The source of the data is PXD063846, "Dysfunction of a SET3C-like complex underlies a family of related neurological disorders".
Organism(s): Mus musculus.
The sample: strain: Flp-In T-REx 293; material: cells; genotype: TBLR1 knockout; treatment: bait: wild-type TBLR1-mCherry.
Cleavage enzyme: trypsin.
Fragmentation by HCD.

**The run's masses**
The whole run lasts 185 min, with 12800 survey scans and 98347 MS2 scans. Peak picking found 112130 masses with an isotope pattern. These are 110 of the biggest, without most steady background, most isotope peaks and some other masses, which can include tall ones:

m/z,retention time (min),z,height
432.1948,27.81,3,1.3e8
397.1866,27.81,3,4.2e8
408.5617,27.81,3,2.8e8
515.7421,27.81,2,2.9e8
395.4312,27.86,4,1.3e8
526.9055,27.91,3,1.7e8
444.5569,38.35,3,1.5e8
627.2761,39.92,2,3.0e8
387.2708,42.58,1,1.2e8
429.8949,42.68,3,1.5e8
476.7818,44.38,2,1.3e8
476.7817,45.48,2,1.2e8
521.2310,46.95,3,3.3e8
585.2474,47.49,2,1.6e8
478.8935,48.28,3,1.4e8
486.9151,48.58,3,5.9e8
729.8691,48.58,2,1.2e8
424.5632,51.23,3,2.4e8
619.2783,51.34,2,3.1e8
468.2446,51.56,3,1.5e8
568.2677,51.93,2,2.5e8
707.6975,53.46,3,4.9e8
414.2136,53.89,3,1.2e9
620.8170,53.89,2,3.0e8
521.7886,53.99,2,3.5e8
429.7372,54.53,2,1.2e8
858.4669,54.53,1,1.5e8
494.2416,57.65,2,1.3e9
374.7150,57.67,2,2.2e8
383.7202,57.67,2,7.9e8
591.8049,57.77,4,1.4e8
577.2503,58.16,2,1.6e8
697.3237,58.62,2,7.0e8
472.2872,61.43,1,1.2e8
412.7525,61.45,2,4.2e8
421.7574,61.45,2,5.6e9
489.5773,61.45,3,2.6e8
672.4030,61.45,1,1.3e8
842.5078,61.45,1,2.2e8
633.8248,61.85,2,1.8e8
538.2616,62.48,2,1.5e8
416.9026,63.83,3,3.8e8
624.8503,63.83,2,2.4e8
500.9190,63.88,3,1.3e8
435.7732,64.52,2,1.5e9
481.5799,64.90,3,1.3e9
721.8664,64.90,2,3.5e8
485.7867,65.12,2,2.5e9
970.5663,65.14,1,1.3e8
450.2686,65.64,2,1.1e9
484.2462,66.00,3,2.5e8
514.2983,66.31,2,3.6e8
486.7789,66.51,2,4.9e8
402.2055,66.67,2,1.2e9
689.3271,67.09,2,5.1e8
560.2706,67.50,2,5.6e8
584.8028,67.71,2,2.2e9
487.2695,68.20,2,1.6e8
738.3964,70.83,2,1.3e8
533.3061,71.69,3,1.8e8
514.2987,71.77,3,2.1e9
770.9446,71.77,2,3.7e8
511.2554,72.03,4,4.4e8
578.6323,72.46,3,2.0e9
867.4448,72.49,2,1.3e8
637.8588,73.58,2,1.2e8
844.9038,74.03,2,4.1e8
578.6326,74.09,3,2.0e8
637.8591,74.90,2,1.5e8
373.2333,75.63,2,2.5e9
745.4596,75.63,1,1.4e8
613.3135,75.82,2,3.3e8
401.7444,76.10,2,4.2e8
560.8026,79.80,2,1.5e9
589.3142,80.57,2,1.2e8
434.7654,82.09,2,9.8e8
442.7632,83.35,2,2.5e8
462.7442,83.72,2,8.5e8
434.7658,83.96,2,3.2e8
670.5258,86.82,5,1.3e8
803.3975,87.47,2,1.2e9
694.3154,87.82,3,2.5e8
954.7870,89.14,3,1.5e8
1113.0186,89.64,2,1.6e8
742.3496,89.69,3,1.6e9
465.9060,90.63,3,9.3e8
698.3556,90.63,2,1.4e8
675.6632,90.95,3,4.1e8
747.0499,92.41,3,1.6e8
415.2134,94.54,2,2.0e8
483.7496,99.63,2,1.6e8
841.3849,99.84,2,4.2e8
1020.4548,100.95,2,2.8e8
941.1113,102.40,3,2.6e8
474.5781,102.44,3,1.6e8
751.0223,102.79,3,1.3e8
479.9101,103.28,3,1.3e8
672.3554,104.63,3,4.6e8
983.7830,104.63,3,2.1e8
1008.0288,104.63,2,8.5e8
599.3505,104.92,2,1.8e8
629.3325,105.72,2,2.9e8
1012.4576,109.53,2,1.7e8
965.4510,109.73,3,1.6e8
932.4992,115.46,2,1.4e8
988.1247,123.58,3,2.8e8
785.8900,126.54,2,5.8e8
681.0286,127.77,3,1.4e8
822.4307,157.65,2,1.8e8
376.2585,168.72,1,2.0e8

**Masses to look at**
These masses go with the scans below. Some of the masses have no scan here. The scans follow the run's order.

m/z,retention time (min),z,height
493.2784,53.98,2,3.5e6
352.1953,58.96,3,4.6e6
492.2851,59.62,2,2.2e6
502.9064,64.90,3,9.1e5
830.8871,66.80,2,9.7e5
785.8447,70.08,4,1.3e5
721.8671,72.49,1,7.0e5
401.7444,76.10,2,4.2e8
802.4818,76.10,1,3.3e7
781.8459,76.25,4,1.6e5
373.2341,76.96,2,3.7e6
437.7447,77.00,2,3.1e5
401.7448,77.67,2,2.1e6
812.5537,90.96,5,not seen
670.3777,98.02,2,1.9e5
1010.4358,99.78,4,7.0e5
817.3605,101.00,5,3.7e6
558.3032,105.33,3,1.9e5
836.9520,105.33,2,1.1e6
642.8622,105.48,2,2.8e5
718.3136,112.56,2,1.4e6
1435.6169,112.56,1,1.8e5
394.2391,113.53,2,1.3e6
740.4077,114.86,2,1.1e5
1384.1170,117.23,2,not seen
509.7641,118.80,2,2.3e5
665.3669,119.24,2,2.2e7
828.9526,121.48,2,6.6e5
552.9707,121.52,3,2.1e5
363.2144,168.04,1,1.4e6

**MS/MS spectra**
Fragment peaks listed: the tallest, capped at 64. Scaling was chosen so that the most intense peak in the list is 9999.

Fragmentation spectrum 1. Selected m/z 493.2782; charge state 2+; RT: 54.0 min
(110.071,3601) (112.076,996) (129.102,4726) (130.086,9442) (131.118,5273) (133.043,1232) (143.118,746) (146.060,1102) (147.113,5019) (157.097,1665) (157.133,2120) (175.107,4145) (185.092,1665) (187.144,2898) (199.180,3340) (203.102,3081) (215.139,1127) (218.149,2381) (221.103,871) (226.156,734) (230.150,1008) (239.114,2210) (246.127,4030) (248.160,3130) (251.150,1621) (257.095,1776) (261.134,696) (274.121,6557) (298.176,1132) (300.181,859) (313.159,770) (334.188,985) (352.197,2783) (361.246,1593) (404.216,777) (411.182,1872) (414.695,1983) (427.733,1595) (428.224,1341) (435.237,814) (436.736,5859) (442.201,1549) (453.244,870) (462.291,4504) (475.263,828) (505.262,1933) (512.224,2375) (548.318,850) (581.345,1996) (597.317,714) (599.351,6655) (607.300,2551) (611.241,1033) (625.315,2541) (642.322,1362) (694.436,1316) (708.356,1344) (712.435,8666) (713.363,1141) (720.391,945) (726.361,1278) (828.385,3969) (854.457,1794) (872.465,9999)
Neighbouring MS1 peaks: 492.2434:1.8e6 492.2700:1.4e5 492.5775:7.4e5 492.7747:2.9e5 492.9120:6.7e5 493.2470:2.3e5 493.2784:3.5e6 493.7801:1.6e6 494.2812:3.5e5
Candidates, best first:
  IC(cam)IHTLTK (0.99)
Marked peaks:
* 147.113 = y1
* 248.160 = y2
* 361.246 = y3
* 462.291 = y4
* 599.351 = y5
* 300.181 = y5(2+)
* 712.435 = y6
* 872.465 = y7
* 436.736 = y7(2+)
* 274.121 = b2
* 625.315 = b5
* 313.159 = b5(2+)
* 129.102 = y1-18
* 130.086 = y1-17
* 230.150 = y2-18
* 581.345 = y5-18
* 854.457 = y7-18
* 427.733 = y7-18(2+)
* 428.224 = y7-17(2+)
* 607.300 = b5-18
* 720.391 = b6-18
* 246.127 = a2
* 597.317 = a5
* 187.144 = internal TL-28
* 215.139 = internal TL
* 221.103 = internal HT-18
* 239.114 = internal HT
* 251.150 = internal IH
* 334.188 = internal IHT-18
* 352.197 = internal IHT
* 411.182 = internal C(cam)IH
* 453.244 = internal HTLT
* 512.224 = internal C(cam)IHT
* 110.071 = imm(H)
* 133.043 = imm(C(cam))

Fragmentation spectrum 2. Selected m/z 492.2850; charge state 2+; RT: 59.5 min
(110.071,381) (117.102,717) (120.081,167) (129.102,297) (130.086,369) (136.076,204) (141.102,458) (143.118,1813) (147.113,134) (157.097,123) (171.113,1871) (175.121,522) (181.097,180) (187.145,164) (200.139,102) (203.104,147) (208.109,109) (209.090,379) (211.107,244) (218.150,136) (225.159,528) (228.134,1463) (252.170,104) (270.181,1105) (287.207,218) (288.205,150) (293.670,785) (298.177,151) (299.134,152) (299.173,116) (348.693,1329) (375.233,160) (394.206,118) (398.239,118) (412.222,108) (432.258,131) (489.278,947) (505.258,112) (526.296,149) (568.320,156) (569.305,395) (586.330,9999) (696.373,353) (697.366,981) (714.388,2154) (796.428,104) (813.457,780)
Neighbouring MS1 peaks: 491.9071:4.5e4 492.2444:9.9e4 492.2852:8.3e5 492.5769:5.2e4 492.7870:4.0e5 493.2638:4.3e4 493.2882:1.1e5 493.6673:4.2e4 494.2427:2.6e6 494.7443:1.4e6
Candidates, best first:
  GLVQPGGSLR (0.99)
Marked peaks:
* 175.121 = y1
* 288.205 = y2
* 375.233 = y3
* 432.258 = y4
* 489.278 = y5
* 586.330 = y6
* 293.670 = y6(2+)
* 714.388 = y7
* 813.457 = y8
* 171.113 = b2
* 270.181 = b3
* 398.239 = b4
* 696.373 = b8
* 568.320 = y6-18
* 569.305 = y6-17
* 697.366 = y7-17
* 348.693 = y7-18(2+)
* 796.428 = y8-17
* 252.170 = b3-18
* 143.118 = a2
* 200.139 = internal VQ-28
* 228.134 = internal VQ
* 299.134 = internal PGGS

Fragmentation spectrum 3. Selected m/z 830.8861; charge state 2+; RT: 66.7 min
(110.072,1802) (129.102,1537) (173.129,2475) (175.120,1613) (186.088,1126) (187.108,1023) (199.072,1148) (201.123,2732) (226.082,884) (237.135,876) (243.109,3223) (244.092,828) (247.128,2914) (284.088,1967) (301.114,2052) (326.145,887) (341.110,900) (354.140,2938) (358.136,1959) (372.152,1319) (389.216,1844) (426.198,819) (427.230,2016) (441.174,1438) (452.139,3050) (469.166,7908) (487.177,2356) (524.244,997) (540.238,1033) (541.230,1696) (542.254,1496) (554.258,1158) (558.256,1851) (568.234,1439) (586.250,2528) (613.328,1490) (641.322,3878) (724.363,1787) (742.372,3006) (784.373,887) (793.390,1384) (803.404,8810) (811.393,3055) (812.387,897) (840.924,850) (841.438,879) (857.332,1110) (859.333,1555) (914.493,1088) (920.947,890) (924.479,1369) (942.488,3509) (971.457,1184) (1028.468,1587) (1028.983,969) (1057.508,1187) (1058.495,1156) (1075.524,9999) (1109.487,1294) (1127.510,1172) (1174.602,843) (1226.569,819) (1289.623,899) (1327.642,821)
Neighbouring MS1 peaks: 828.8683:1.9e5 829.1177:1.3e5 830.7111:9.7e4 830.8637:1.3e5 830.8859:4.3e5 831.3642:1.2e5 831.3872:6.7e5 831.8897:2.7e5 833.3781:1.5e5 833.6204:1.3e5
Candidates, best first:
  EGGQDVPSNKDVTSLD (0.90)
Marked peaks:
* 247.128 = y2
* 1075.524 = y10
* 1174.602 = y11
* 1289.623 = y12
* 244.092 = b3
* 372.152 = b4
* 487.177 = b5
* 586.250 = b6
* 1127.510 = b11
* 1226.569 = b12
* 1057.508 = y10-18
* 1058.495 = y10-17
* 226.082 = b3-18
* 354.140 = b4-18
* 469.166 = b5-18
* 568.234 = b6-18
* 1109.487 = b11-18
* 558.256 = a6
* 243.109 = internal GGQ
* 301.114 = internal GQD
* 358.136 = internal GGQD
* 427.230 = internal PSNK
* 542.254 = internal PSNKD
* 641.322 = internal PSNKDV

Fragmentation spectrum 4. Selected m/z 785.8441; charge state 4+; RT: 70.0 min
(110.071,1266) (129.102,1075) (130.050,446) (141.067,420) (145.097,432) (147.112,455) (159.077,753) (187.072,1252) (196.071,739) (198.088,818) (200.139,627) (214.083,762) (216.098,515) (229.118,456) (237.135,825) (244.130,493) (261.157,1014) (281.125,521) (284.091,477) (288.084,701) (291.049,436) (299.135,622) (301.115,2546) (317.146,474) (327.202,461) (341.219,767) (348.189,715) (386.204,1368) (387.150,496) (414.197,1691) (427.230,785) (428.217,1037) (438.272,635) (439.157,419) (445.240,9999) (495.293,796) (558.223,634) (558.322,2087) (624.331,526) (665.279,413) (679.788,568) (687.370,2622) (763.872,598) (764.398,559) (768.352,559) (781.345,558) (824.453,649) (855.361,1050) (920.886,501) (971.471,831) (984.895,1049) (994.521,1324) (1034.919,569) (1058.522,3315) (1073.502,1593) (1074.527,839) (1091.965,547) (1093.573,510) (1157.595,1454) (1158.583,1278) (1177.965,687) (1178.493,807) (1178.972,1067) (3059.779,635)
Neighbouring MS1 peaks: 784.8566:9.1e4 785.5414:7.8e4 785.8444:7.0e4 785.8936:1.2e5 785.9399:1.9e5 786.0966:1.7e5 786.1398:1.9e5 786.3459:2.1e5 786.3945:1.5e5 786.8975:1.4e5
Candidates, best first:
  GEENGAHTIANNHTDM(ox)MEVDGDVEIPSNK (0.45)
  GEENGAHTIANNHTDMM(ox)EVDGDVEIPSNK (0.40)
Marked peaks, taking the likeliest candidate:
* 147.112 = y1
* 261.157 = y2
* 348.189 = y3
* 445.240 = y4
* 558.322 = y5
* 687.370 = y6
* 1073.502 = y10
* 187.072 = b2
* 558.223 = b6
* 781.345 = b15(2+)
* 984.895 = b18(2+)
* 1177.965 = b22(2+)
* 129.102 = y1-18
* 244.130 = y2-17
* 427.230 = y4-18
* 428.217 = y4-17
* 159.077 = a2
* 229.118 = internal EV
* 281.125 = internal PSN-18
* 288.084 = internal DGD
* 299.135 = internal PSN
* 301.115 = internal ENG
* 387.150 = internal VDGD
* 110.071 = imm(H)

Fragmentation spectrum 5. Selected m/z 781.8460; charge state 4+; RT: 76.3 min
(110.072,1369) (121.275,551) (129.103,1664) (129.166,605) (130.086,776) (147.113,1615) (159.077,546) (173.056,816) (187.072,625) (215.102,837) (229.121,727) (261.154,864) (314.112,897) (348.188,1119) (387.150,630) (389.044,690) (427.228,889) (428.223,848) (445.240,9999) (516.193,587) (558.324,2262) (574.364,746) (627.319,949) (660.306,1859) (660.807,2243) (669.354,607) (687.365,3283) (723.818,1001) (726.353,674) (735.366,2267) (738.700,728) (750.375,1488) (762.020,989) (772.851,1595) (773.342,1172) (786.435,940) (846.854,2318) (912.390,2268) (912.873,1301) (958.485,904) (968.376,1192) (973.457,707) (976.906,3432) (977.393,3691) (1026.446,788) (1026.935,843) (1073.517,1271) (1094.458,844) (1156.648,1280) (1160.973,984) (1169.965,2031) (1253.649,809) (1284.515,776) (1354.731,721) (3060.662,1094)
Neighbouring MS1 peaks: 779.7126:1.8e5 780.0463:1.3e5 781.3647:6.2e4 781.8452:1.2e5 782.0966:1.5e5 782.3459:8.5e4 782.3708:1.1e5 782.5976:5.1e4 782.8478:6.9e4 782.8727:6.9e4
Candidates, best first:
  GEENGAHTIANNHTDMMEVDGDVEIPSNK (0.99)
Marked peaks:
* 147.113 = y1
* 261.154 = y2
* 348.188 = y3
* 445.240 = y4
* 558.324 = y5
* 687.365 = y6
* 786.435 = y7
* 958.485 = y9
* 1073.517 = y10
* 187.072 = b2
* 723.818 = b14(2+)
* 846.854 = b16(2+)
* 912.390 = b17(2+)
* 976.906 = b18(2+)
* 1026.446 = b19(2+)
* 1169.965 = b22(2+)
* 129.103 = y1-18
* 130.086 = y1-17
* 427.228 = y4-18
* 669.354 = y6-18
* 773.342 = y14-18(2+)
* 968.376 = b18-17(2+)
* 1160.973 = b22-18(2+)
* 159.077 = a2
* 173.056 = internal DG
* 215.102 = internal VD
* 387.150 = internal VDGD
* 110.072 = imm(H)

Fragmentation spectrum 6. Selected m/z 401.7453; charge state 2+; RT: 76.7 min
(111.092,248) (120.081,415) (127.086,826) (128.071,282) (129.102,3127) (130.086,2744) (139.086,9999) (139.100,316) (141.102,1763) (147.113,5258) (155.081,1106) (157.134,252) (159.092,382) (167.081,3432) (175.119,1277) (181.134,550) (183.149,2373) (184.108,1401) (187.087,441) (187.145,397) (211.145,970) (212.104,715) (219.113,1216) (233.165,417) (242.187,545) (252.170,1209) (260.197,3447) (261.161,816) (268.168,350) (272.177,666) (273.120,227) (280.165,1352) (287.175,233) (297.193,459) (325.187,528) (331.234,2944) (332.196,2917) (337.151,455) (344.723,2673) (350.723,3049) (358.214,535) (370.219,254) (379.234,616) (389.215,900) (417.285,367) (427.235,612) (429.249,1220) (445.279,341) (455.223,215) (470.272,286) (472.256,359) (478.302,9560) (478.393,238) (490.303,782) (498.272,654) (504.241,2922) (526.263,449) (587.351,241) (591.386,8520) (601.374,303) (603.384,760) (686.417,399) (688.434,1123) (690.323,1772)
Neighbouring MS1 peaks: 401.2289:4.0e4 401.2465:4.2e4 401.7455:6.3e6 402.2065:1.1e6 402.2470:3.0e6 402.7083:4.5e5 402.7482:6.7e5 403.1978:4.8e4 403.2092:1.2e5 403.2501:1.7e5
Candidates, best first:
  (cam)-GPIFALK (0.85)
Marked peaks:
* 147.113 = y1
* 260.197 = y2
* 331.234 = y3
* 478.302 = y4
* 591.386 = y5
* 688.434 = y6
* 344.723 = y6(2+)
* 212.104 = b2
* 325.187 = b3
* 472.256 = b4
* 129.102 = y1-18
* 130.086 = y1-17
* 242.187 = y2-18
* 184.108 = a2
* 297.193 = a3
* 183.149 = internal PI-28
* 211.145 = internal PI
* 219.113 = internal FA
* 233.165 = internal IF-28
* 261.161 = internal IF
* 332.196 = internal IFA
* 358.214 = internal PIF
* 429.249 = internal PIFA
* 445.279 = internal IFAL
* 120.081 = imm(F)

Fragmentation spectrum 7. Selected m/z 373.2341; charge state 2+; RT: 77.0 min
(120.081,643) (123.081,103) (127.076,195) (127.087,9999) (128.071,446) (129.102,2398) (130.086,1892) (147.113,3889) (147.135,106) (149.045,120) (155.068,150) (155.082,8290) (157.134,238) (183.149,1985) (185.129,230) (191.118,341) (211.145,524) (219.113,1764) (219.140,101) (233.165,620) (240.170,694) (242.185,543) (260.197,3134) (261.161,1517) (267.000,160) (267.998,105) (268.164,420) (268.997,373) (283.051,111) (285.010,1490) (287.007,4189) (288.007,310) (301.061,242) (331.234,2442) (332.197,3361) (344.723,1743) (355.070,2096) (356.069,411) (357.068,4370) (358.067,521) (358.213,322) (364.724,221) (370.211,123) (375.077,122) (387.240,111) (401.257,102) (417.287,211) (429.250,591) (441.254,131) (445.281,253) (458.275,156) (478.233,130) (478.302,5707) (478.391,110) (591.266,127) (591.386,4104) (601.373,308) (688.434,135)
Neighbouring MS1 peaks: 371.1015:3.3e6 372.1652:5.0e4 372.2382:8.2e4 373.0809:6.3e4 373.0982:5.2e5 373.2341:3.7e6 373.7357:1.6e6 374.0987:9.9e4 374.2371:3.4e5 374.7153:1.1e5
Against scan 6, this peptide measures about 57.02 Da lighter. The peaks in common include scan 6's y1, y2, y3, y4, y5, y6 and y6(2+). Shifted by that mass: scan 6's b2 to 155.082, b3 to 268.164.
Candidates, best first:
  GPIFALK (0.99)
Marked peaks:
* 147.113 = y1
* 260.197 = y2
* 331.234 = y3
* 478.302 = y4
* 591.386 = y5
* 688.434 = y6
* 344.723 = y6(2+)
* 155.082 = b2
* 268.164 = b3
* 129.102 = y1-18
* 130.086 = y1-17
* 242.185 = y2-18
* 127.087 = a2
* 240.170 = a3
* 364.724 = parent-17(2+)
* 157.134 = internal AL-28
* 183.149 = internal PI-28
* 185.129 = internal AL
* 191.118 = internal FA-28
* 211.145 = internal PI
* 219.113 = internal FA
* 233.165 = internal IF-28
* 261.161 = internal IF
* 332.197 = internal IFA
* 358.213 = internal PIF
* 429.250 = internal PIFA
* 445.281 = internal IFAL
* 120.081 = imm(F)

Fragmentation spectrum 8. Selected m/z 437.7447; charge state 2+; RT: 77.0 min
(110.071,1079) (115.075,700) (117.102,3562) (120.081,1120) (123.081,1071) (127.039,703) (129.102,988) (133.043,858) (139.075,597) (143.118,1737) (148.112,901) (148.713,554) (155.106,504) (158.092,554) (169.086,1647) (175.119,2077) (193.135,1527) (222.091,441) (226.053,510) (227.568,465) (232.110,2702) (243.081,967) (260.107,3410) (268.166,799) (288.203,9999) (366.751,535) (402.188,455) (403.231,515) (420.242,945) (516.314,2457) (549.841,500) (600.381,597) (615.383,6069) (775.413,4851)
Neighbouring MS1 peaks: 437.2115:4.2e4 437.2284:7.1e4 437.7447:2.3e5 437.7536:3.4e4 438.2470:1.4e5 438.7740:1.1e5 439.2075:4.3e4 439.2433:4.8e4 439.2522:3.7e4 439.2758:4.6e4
Candidates, best first:
  VC(cam)VLDLR (0.99)
Marked peaks:
* 175.119 = y1
* 288.203 = y2
* 403.231 = y3
* 516.314 = y4
* 615.383 = y5
* 775.413 = y6
* 260.107 = b2
* 158.092 = y1-17
* 232.110 = a2
* 133.043 = imm(C(cam))

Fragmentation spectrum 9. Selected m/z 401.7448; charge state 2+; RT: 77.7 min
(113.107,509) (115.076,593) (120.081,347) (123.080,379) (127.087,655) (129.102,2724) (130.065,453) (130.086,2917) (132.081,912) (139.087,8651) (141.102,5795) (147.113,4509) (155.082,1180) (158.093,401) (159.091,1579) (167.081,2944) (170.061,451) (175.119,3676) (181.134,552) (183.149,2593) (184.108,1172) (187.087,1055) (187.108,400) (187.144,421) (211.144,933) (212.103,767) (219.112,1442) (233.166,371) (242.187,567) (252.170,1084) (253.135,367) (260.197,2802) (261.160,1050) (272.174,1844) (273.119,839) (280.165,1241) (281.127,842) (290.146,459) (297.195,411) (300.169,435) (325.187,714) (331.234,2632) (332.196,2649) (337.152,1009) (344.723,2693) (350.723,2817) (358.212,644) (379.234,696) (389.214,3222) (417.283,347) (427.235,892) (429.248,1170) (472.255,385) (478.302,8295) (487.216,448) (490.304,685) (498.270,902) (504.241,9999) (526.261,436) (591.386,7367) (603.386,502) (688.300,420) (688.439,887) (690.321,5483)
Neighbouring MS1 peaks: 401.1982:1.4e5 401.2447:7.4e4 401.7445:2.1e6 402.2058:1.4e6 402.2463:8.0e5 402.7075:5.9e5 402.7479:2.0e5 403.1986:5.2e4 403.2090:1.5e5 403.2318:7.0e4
The same precursor as scan 6. The peaks in common include scan 6's b4, y1, y2, y3, y4, y5, y6 and y6(2+).
Candidates, best first:
  (cam)-GPIFALK (0.85)
Marked peaks:
* 147.113 = y1
* 260.197 = y2
* 331.234 = y3
* 478.302 = y4
* 591.386 = y5
* 688.439 = y6
* 344.723 = y6(2+)
* 212.103 = b2
* 325.187 = b3
* 472.255 = b4
* 129.102 = y1-18
* 130.086 = y1-17
* 242.187 = y2-18
* 184.108 = a2
* 297.195 = a3
* 332.196 = internal IFA
* 358.212 = internal PIF
* 429.248 = internal PIFA
* 120.081 = imm(F)

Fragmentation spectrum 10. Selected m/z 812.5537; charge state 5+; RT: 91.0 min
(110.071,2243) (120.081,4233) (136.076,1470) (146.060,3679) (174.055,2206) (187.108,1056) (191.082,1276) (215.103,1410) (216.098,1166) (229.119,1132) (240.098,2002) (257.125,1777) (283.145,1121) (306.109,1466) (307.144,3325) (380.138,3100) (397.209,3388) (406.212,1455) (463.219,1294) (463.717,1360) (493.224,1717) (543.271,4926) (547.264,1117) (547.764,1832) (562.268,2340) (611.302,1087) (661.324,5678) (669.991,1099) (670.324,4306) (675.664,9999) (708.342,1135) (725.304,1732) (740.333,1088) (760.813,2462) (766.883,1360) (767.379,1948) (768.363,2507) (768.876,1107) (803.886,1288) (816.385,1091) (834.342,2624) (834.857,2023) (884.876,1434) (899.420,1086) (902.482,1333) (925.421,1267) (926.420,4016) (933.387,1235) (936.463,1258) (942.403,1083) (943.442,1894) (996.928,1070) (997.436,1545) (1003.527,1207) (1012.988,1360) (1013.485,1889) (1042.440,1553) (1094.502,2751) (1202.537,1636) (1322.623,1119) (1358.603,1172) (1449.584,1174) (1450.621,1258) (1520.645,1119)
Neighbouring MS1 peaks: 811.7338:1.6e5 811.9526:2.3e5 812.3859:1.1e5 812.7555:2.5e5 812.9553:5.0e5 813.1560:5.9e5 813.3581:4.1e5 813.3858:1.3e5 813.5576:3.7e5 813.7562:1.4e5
Candidates, best first:
  QQFPFHSAPALDVDWQN(deam)NTTFASC(cam)STDM(ox)C(cam)IHVC(cam)R as its M+1 isotope (0.25)
  QQFPFHSAPALDVDWQNN(deam)TTFASC(cam)STDM(ox)C(cam)IHVC(cam)R as its M+1 isotope (0.25)
  QQFPFHSAPALDVDWQ(deam)NNTTFASC(cam)STDM(ox)C(cam)IHVC(cam)R as its M+1 isotope (0.05)
Marked peaks, taking the likeliest candidate:
* 257.125 = b2
* 943.442 = b8
* 670.324 = b12(2+)
* 240.098 = b2-17
* 925.421 = b8-18
* 926.420 = b8-17
* 463.219 = b8-18(2+)
* 463.717 = b8-17(2+)
* 1094.502 = b10-17
* 547.264 = b10-18(2+)
* 547.764 = b10-17(2+)
* 1322.623 = b12-17
* 661.324 = b12-18(2+)
* 768.363 = b14-18(2+)
* 397.209 = internal PALD
* 611.302 = internal PALDVD
* 110.071 = imm(H)
* 120.081 = imm(F)

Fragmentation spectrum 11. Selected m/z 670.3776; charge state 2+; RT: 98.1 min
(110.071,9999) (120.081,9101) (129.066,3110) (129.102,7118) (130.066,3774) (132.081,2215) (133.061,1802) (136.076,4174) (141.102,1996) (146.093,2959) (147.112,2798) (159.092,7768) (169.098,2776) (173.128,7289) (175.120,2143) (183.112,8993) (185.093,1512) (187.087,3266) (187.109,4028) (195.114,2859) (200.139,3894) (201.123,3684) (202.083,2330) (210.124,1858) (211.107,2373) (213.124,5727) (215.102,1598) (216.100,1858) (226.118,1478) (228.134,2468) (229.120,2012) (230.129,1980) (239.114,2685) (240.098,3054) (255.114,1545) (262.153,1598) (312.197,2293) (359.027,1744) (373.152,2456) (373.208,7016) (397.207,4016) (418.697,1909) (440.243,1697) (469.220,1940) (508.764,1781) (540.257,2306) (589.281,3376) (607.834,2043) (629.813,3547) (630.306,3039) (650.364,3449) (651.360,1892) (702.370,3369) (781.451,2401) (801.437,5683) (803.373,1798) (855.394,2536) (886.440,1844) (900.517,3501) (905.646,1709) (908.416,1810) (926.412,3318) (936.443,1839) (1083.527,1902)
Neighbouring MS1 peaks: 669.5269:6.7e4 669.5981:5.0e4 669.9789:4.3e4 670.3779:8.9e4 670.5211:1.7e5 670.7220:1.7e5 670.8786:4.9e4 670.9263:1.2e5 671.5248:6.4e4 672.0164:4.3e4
Candidates, best first:
  (ac)-LGVQVVITDPEK (0.75)
Marked peaks:
* 147.112 = y1
* 373.208 = y3
* 589.281 = y5
* 702.370 = y6
* 801.437 = y7
* 900.517 = y8
* 213.124 = b2
* 312.197 = b3
* 440.243 = b4
* 129.102 = y1-18
* 195.114 = b2-18

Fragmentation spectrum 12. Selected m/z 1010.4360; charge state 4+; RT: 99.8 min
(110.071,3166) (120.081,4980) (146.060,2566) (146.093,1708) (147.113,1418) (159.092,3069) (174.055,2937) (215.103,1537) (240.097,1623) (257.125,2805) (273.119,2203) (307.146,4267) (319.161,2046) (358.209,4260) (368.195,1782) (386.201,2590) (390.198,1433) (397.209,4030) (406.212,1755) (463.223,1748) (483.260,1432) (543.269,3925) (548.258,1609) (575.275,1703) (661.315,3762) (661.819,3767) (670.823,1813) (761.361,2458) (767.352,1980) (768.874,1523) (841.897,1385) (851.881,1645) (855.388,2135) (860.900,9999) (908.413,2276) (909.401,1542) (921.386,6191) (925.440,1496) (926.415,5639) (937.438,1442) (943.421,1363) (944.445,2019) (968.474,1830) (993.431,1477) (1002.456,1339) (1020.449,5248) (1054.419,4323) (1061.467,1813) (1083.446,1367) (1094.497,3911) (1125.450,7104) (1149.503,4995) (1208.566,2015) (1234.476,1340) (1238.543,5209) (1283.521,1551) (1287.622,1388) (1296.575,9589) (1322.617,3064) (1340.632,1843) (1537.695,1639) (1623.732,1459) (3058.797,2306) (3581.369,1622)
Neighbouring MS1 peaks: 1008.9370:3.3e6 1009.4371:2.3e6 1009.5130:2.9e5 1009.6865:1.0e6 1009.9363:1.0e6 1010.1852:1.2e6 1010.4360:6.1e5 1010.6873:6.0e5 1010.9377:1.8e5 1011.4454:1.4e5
Candidates, best first: unknown

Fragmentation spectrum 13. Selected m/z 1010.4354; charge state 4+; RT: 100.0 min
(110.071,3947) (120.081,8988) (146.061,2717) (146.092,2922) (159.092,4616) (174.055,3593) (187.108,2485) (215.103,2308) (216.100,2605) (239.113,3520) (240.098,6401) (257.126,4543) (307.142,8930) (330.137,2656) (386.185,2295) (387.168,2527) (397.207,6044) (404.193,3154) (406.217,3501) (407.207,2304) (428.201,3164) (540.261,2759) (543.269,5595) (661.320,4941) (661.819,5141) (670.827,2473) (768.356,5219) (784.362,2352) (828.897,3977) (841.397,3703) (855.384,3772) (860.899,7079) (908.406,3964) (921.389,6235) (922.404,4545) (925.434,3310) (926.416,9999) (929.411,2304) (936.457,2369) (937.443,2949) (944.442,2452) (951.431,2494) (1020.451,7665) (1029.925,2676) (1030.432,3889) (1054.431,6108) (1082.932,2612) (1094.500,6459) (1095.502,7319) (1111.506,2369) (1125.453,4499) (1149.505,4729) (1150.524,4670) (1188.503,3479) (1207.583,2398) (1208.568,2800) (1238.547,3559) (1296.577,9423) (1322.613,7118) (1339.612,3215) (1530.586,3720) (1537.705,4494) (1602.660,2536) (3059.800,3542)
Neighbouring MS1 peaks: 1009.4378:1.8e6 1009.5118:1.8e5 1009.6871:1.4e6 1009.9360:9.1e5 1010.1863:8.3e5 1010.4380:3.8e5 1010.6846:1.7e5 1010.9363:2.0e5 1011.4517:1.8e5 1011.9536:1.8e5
Candidates, best first: unassigned

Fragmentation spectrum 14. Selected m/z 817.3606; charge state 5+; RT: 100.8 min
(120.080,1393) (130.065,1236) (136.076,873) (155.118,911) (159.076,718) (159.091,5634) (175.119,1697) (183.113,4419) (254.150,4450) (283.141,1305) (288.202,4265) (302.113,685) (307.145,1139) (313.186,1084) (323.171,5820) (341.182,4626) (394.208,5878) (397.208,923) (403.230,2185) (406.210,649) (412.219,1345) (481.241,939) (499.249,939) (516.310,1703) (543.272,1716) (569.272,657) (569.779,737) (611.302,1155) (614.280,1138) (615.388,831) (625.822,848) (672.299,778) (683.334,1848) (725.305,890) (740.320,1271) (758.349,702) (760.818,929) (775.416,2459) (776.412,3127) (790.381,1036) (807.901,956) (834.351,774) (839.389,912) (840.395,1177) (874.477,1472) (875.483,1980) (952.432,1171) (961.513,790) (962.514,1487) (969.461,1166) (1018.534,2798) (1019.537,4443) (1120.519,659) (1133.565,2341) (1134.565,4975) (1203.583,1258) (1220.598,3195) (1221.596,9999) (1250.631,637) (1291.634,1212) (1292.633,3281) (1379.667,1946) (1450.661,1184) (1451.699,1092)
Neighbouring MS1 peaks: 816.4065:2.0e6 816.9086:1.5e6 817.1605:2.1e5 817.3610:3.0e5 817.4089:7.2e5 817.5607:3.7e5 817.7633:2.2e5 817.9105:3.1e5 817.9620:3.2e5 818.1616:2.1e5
Candidates, best first: no peptide assigned

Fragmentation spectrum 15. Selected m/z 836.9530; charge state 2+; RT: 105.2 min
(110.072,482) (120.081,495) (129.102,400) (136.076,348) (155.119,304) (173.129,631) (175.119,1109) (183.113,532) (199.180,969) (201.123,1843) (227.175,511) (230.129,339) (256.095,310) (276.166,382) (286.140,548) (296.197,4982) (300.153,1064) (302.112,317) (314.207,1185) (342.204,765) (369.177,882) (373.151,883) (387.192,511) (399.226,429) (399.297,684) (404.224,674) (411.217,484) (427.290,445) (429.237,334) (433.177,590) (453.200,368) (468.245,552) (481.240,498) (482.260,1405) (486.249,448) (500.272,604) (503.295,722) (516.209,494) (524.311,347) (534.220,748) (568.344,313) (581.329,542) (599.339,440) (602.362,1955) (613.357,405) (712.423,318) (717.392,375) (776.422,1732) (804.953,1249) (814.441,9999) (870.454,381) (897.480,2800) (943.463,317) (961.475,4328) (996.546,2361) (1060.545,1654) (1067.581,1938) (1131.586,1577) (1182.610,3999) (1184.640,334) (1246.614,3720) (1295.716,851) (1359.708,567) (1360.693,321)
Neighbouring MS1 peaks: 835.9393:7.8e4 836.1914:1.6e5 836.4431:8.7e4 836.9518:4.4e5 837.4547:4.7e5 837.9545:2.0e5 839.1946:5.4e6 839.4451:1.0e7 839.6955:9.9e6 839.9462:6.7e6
Candidates, best first:
  LSLIDAVM(ox)PDVVQTR (0.99)
Marked peaks:
* 175.119 = y1
* 276.166 = y2
* 404.224 = y3
* 503.295 = y4
* 602.362 = y5
* 717.392 = y6
* 814.441 = y7
* 961.475 = y8
* 481.240 = y8(2+)
* 1060.545 = y9
* 1131.586 = y10
* 1246.614 = y11
* 1359.708 = y12
* 201.123 = b2
* 314.207 = b3
* 427.290 = b4
* 613.357 = b6
* 712.423 = b7
* 897.480 = y8-64
* 943.463 = y8-18
* 996.546 = y9-64
* 1067.581 = y10-64
* 1182.610 = y11-64
* 183.113 = b2-18
* 296.197 = b3-18
* 524.311 = b5-18
* 173.129 = a2
* 399.297 = a4
* 804.953 = parent-64(2+)
* 199.180 = internal LI-28
* 227.175 = internal LI
* 286.140 = internal DAV
* 300.153 = internal IDA
* 342.204 = internal LID
* 399.226 = internal IDAV
* 429.237 = internal SLID
* 433.177 = internal DAVM(ox)

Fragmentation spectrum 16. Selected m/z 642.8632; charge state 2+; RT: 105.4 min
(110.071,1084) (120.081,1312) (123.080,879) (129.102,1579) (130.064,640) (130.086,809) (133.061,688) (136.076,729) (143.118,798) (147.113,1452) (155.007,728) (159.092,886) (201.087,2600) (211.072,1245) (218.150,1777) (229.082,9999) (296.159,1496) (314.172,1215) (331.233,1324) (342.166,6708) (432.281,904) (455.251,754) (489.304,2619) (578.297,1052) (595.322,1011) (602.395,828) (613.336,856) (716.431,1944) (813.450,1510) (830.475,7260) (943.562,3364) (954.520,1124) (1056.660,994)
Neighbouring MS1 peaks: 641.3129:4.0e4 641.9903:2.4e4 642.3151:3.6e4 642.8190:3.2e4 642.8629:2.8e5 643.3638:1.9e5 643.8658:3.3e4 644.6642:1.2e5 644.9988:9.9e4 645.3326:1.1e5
Candidates, best first:
  (ac)-ADLINNLGTIAK (0.90)
Marked peaks:
* 147.113 = y1
* 218.150 = y2
* 331.233 = y3
* 432.281 = y4
* 489.304 = y5
* 602.395 = y6
* 716.431 = y7
* 830.475 = y8
* 943.562 = y9
* 1056.660 = y10
* 229.082 = b2
* 342.166 = b3
* 455.251 = b4
* 129.102 = y1-18
* 130.086 = y1-17
* 813.450 = y8-17
* 211.072 = b2-18
* 201.087 = a2
* 314.172 = a3

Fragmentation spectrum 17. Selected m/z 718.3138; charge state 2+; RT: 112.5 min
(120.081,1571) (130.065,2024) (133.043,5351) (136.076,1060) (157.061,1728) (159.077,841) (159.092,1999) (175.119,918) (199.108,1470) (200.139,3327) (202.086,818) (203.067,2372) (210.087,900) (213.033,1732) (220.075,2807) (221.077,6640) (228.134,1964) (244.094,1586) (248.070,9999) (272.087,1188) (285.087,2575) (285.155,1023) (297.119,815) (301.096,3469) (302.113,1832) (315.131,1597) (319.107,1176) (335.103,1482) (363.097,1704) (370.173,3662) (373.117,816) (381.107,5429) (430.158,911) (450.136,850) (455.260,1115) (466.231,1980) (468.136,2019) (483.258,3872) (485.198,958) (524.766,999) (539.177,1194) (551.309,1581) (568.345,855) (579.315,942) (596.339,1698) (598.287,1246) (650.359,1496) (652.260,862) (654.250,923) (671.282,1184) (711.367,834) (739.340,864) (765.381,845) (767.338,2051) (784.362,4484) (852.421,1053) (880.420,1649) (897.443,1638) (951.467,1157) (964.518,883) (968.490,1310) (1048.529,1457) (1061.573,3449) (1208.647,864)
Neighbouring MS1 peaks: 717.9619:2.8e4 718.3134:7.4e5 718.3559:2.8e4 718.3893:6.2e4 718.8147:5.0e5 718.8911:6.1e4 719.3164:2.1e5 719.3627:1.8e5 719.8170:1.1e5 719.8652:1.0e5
Candidates, best first:
  WDPTGNLLASC(cam)SD (0.99)
Marked peaks:
* 221.077 = y2
* 381.107 = y3
* 468.136 = y4
* 539.177 = y5
* 652.260 = y6
* 302.113 = b2
* 671.282 = b6
* 784.362 = b7
* 897.443 = b8
* 968.490 = b9
* 203.067 = y2-18
* 363.097 = y3-18
* 654.250 = b6-17
* 767.338 = b7-17
* 880.420 = b8-17
* 285.155 = internal GNL
* 301.096 = internal ASC(cam)-18
* 319.107 = internal ASC(cam)
* 335.103 = internal SC(cam)S
* 370.173 = internal PTGN
* 483.258 = internal PTGNL
* 596.339 = internal PTGNLL
* 133.043 = imm(C(cam))
* 159.092 = imm(W)

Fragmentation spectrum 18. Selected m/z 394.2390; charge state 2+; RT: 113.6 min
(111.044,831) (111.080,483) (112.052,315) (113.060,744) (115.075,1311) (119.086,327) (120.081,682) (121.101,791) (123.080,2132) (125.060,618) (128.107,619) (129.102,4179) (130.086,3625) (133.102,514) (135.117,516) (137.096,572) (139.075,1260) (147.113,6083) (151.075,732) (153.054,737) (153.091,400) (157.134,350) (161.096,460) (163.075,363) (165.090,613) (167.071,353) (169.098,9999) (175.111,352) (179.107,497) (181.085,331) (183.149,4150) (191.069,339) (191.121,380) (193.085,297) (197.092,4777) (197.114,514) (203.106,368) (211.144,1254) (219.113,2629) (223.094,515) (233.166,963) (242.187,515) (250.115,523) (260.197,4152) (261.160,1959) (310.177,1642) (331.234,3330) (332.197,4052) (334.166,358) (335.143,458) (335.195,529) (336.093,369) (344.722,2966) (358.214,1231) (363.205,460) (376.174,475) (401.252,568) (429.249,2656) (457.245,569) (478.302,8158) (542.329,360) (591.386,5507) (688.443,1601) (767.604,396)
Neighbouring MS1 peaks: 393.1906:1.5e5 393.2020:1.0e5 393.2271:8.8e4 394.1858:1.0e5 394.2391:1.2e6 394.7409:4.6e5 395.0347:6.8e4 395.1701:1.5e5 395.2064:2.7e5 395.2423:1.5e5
Compared with scan 9, this peptide measures about 15.01 Da lighter. Recurring here: that scan's y1, y2, y3, y4, y5, y6 and y6(2+). Shifted by that mass: scan 9's b2 to 197.092, b3 to 310.177, b4 to 457.245.
Candidates, best first:
  (ac)-GPIFALK (0.85)
Marked peaks:
* 147.113 = y1
* 260.197 = y2
* 331.234 = y3
* 478.302 = y4
* 591.386 = y5
* 688.443 = y6
* 344.722 = y6(2+)
* 197.092 = b2
* 310.177 = b3
* 457.245 = b4
* 129.102 = y1-18
* 130.086 = y1-17
* 242.187 = y2-18
* 169.098 = a2
* 429.249 = a4
* 183.149 = internal PI-28
* 211.144 = internal PI
* 219.113 = internal FA
* 233.166 = internal IF-28
* 261.160 = internal IF
* 332.197 = internal IFA
* 358.214 = internal PIF
* 120.081 = imm(F)

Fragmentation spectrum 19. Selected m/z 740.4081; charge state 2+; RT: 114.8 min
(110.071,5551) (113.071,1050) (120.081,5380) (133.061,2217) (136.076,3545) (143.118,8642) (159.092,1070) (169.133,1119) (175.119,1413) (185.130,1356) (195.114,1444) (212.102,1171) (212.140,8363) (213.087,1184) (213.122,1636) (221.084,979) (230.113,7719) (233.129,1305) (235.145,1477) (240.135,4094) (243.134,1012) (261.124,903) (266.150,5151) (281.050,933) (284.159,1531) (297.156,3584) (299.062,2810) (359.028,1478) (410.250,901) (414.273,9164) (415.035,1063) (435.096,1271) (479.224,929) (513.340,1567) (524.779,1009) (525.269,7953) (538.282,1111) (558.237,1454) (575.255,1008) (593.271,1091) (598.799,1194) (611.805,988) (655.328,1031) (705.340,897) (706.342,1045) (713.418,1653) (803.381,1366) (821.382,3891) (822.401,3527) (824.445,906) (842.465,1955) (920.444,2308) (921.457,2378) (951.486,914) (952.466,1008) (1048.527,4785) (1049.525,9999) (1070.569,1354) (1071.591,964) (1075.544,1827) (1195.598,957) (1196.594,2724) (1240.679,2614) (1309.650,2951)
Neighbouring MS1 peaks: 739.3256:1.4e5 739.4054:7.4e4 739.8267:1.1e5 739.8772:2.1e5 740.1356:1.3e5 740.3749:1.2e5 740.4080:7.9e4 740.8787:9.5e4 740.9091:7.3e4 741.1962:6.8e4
Candidates, best first:
  (+26)-NVGLDIEAEVPAVK (0.85)
Marked peaks:
* 414.273 = y4
* 513.340 = y5
* 713.418 = y7
* 842.465 = y8
* 1070.569 = y10
* 1240.679 = y12
* 240.135 = b2
* 297.156 = b3
* 525.269 = b5
* 824.445 = y8-18
* 1048.527 = b10-18
* 1049.525 = b10-17
* 113.071 = a1
* 212.140 = a2

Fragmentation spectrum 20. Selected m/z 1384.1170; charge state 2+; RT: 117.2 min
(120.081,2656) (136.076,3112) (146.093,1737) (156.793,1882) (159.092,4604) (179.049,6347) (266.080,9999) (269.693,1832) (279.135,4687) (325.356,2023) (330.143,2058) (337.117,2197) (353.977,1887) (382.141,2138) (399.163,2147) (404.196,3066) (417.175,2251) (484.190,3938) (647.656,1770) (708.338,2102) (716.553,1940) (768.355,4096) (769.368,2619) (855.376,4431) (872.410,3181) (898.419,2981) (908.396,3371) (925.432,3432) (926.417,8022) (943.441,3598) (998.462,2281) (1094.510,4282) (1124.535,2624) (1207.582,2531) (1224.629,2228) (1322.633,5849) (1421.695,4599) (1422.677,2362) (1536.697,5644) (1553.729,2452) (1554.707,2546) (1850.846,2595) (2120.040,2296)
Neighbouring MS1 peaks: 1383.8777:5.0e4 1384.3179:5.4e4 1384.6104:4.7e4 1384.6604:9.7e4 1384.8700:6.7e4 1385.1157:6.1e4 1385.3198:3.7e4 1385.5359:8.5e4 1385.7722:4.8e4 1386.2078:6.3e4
Candidates, best first:
  QQFPFHSAPALDVDWQSNNTFASC(cam) (0.90)
Marked peaks:
* 179.049 = y1
* 266.080 = y2
* 337.117 = y3
* 484.190 = y4
* 404.196 = b3
* 872.410 = b7
* 943.441 = b8
* 1224.629 = b11
* 1553.729 = b14
* 768.355 = b6-17
* 855.376 = b7-17
* 925.432 = b8-18
* 926.417 = b8-17
* 1094.510 = b10-17
* 1207.582 = b11-17
* 1322.633 = b12-17
* 1421.695 = b13-17
* 1536.697 = b14-17
* 1850.846 = b16-17
* 330.143 = internal QSN
* 417.175 = internal SNNT
* 120.081 = imm(F)
* 159.092 = imm(W)

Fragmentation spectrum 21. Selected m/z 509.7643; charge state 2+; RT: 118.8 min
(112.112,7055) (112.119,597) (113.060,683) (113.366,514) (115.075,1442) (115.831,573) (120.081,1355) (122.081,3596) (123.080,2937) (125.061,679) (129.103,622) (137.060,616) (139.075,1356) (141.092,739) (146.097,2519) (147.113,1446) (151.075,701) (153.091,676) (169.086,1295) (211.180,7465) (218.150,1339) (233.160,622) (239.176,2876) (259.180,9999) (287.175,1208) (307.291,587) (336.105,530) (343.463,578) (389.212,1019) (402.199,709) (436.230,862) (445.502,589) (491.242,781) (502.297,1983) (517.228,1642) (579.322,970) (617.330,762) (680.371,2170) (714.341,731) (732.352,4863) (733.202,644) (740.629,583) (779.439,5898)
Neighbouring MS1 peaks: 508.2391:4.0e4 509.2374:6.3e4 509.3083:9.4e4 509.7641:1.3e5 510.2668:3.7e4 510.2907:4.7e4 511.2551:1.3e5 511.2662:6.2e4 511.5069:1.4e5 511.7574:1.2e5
Candidates, best first:
  (+26)-FLDDLGNAK (0.70)
Marked peaks:
* 147.113 = y1
* 218.150 = y2
* 389.212 = y4
* 502.297 = y5
* 617.330 = y6
* 732.352 = y7
* 287.175 = b2
* 402.199 = b3
* 517.228 = b4
* 129.103 = y1-18
* 714.341 = y7-18
* 146.097 = a1
* 259.180 = a2
* 120.081 = imm(F)

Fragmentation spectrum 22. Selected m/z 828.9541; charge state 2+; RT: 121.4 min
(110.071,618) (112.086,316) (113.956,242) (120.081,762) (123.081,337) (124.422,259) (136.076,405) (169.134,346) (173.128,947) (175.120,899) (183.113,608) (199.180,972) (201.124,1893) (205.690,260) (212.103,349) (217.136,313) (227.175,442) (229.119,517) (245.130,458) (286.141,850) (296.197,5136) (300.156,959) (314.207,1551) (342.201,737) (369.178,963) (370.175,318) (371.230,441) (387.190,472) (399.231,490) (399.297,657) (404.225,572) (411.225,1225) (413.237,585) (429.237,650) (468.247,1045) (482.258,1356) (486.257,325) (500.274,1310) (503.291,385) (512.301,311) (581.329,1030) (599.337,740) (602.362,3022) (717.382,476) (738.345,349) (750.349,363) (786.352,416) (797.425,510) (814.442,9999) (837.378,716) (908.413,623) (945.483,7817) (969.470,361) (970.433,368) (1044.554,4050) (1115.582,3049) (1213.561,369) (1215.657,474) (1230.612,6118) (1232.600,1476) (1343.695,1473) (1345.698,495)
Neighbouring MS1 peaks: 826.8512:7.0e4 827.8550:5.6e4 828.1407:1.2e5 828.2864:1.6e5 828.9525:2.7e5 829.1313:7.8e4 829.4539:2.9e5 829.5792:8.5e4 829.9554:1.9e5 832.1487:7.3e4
Against scan 15, the neutral mass is about 16.00 Da lighter. The peaks in common include scan 15's b2, b3, y1, y3, y4, y5, y6 and y7. Shifted by that mass: that scan's y8 to 945.483, y9 to 1044.554, y10 to 1115.582, y11 to 1230.612, y12 to 1343.695.
Candidates, best first:
  LSLIDAVMPDVVQTR (0.99)
Marked peaks:
* 175.120 = y1
* 404.225 = y3
* 503.291 = y4
* 602.362 = y5
* 717.382 = y6
* 814.442 = y7
* 945.483 = y8
* 1044.554 = y9
* 1115.582 = y10
* 1230.612 = y11
* 1343.695 = y12
* 201.124 = b2
* 314.207 = b3
* 797.425 = y7-17
* 183.113 = b2-18
* 296.197 = b3-18
* 173.128 = a2
* 199.180 = internal LI-28
* 227.175 = internal LI
* 229.119 = internal ID
* 286.141 = internal DAV
* 300.156 = internal IDA
* 342.201 = internal LID
* 411.225 = internal PDVV
* 413.237 = internal LIDA
* 429.237 = internal SLID
* 112.086 = imm(R-17)

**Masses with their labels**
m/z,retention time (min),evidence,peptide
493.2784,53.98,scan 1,IC(cam)IHTLTK
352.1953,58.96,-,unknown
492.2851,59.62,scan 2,GLVQPGGSLR
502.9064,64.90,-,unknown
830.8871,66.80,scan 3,EGGQDVPSNKDVTSLD
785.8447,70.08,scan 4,GEENGAHTIANNHTDM(ox)MEVDGDVEIPSNK (site uncertain)
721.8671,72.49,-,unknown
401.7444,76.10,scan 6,(cam)-GPIFALK
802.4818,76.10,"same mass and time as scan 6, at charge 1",(cam)-GPIFALK
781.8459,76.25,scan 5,GEENGAHTIANNHTDMMEVDGDVEIPSNK
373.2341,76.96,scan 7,GPIFALK
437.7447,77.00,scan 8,VC(cam)VLDLR
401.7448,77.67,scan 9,(cam)-GPIFALK
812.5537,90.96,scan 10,QQFPFHSAPALDVDWQN(deam)NTTFASC(cam)STDM(ox)C(cam)IHVC(cam)R as its M+1 isotope (only a guess)
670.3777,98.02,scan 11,(ac)-LGVQVVITDPEK (uncertain)
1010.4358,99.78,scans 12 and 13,unknown
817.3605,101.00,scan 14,unknown
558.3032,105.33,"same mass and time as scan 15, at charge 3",LSLIDAVM(ox)PDVVQTR
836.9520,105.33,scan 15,LSLIDAVM(ox)PDVVQTR
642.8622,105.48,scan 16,(ac)-ADLINNLGTIAK
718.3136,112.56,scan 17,WDPTGNLLASC(cam)SD
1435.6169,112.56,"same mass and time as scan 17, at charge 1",WDPTGNLLASC(cam)SD
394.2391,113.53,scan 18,(ac)-GPIFALK
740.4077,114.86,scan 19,(+26)-NVGLDIEAEVPAVK
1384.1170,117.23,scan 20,QQFPFHSAPALDVDWQSNNTFASC(cam)
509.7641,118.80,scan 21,(+26)-FLDDLGNAK (uncertain)
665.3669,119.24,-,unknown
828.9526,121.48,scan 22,LSLIDAVMPDVVQTR
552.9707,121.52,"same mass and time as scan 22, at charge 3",LSLIDAVMPDVVQTR
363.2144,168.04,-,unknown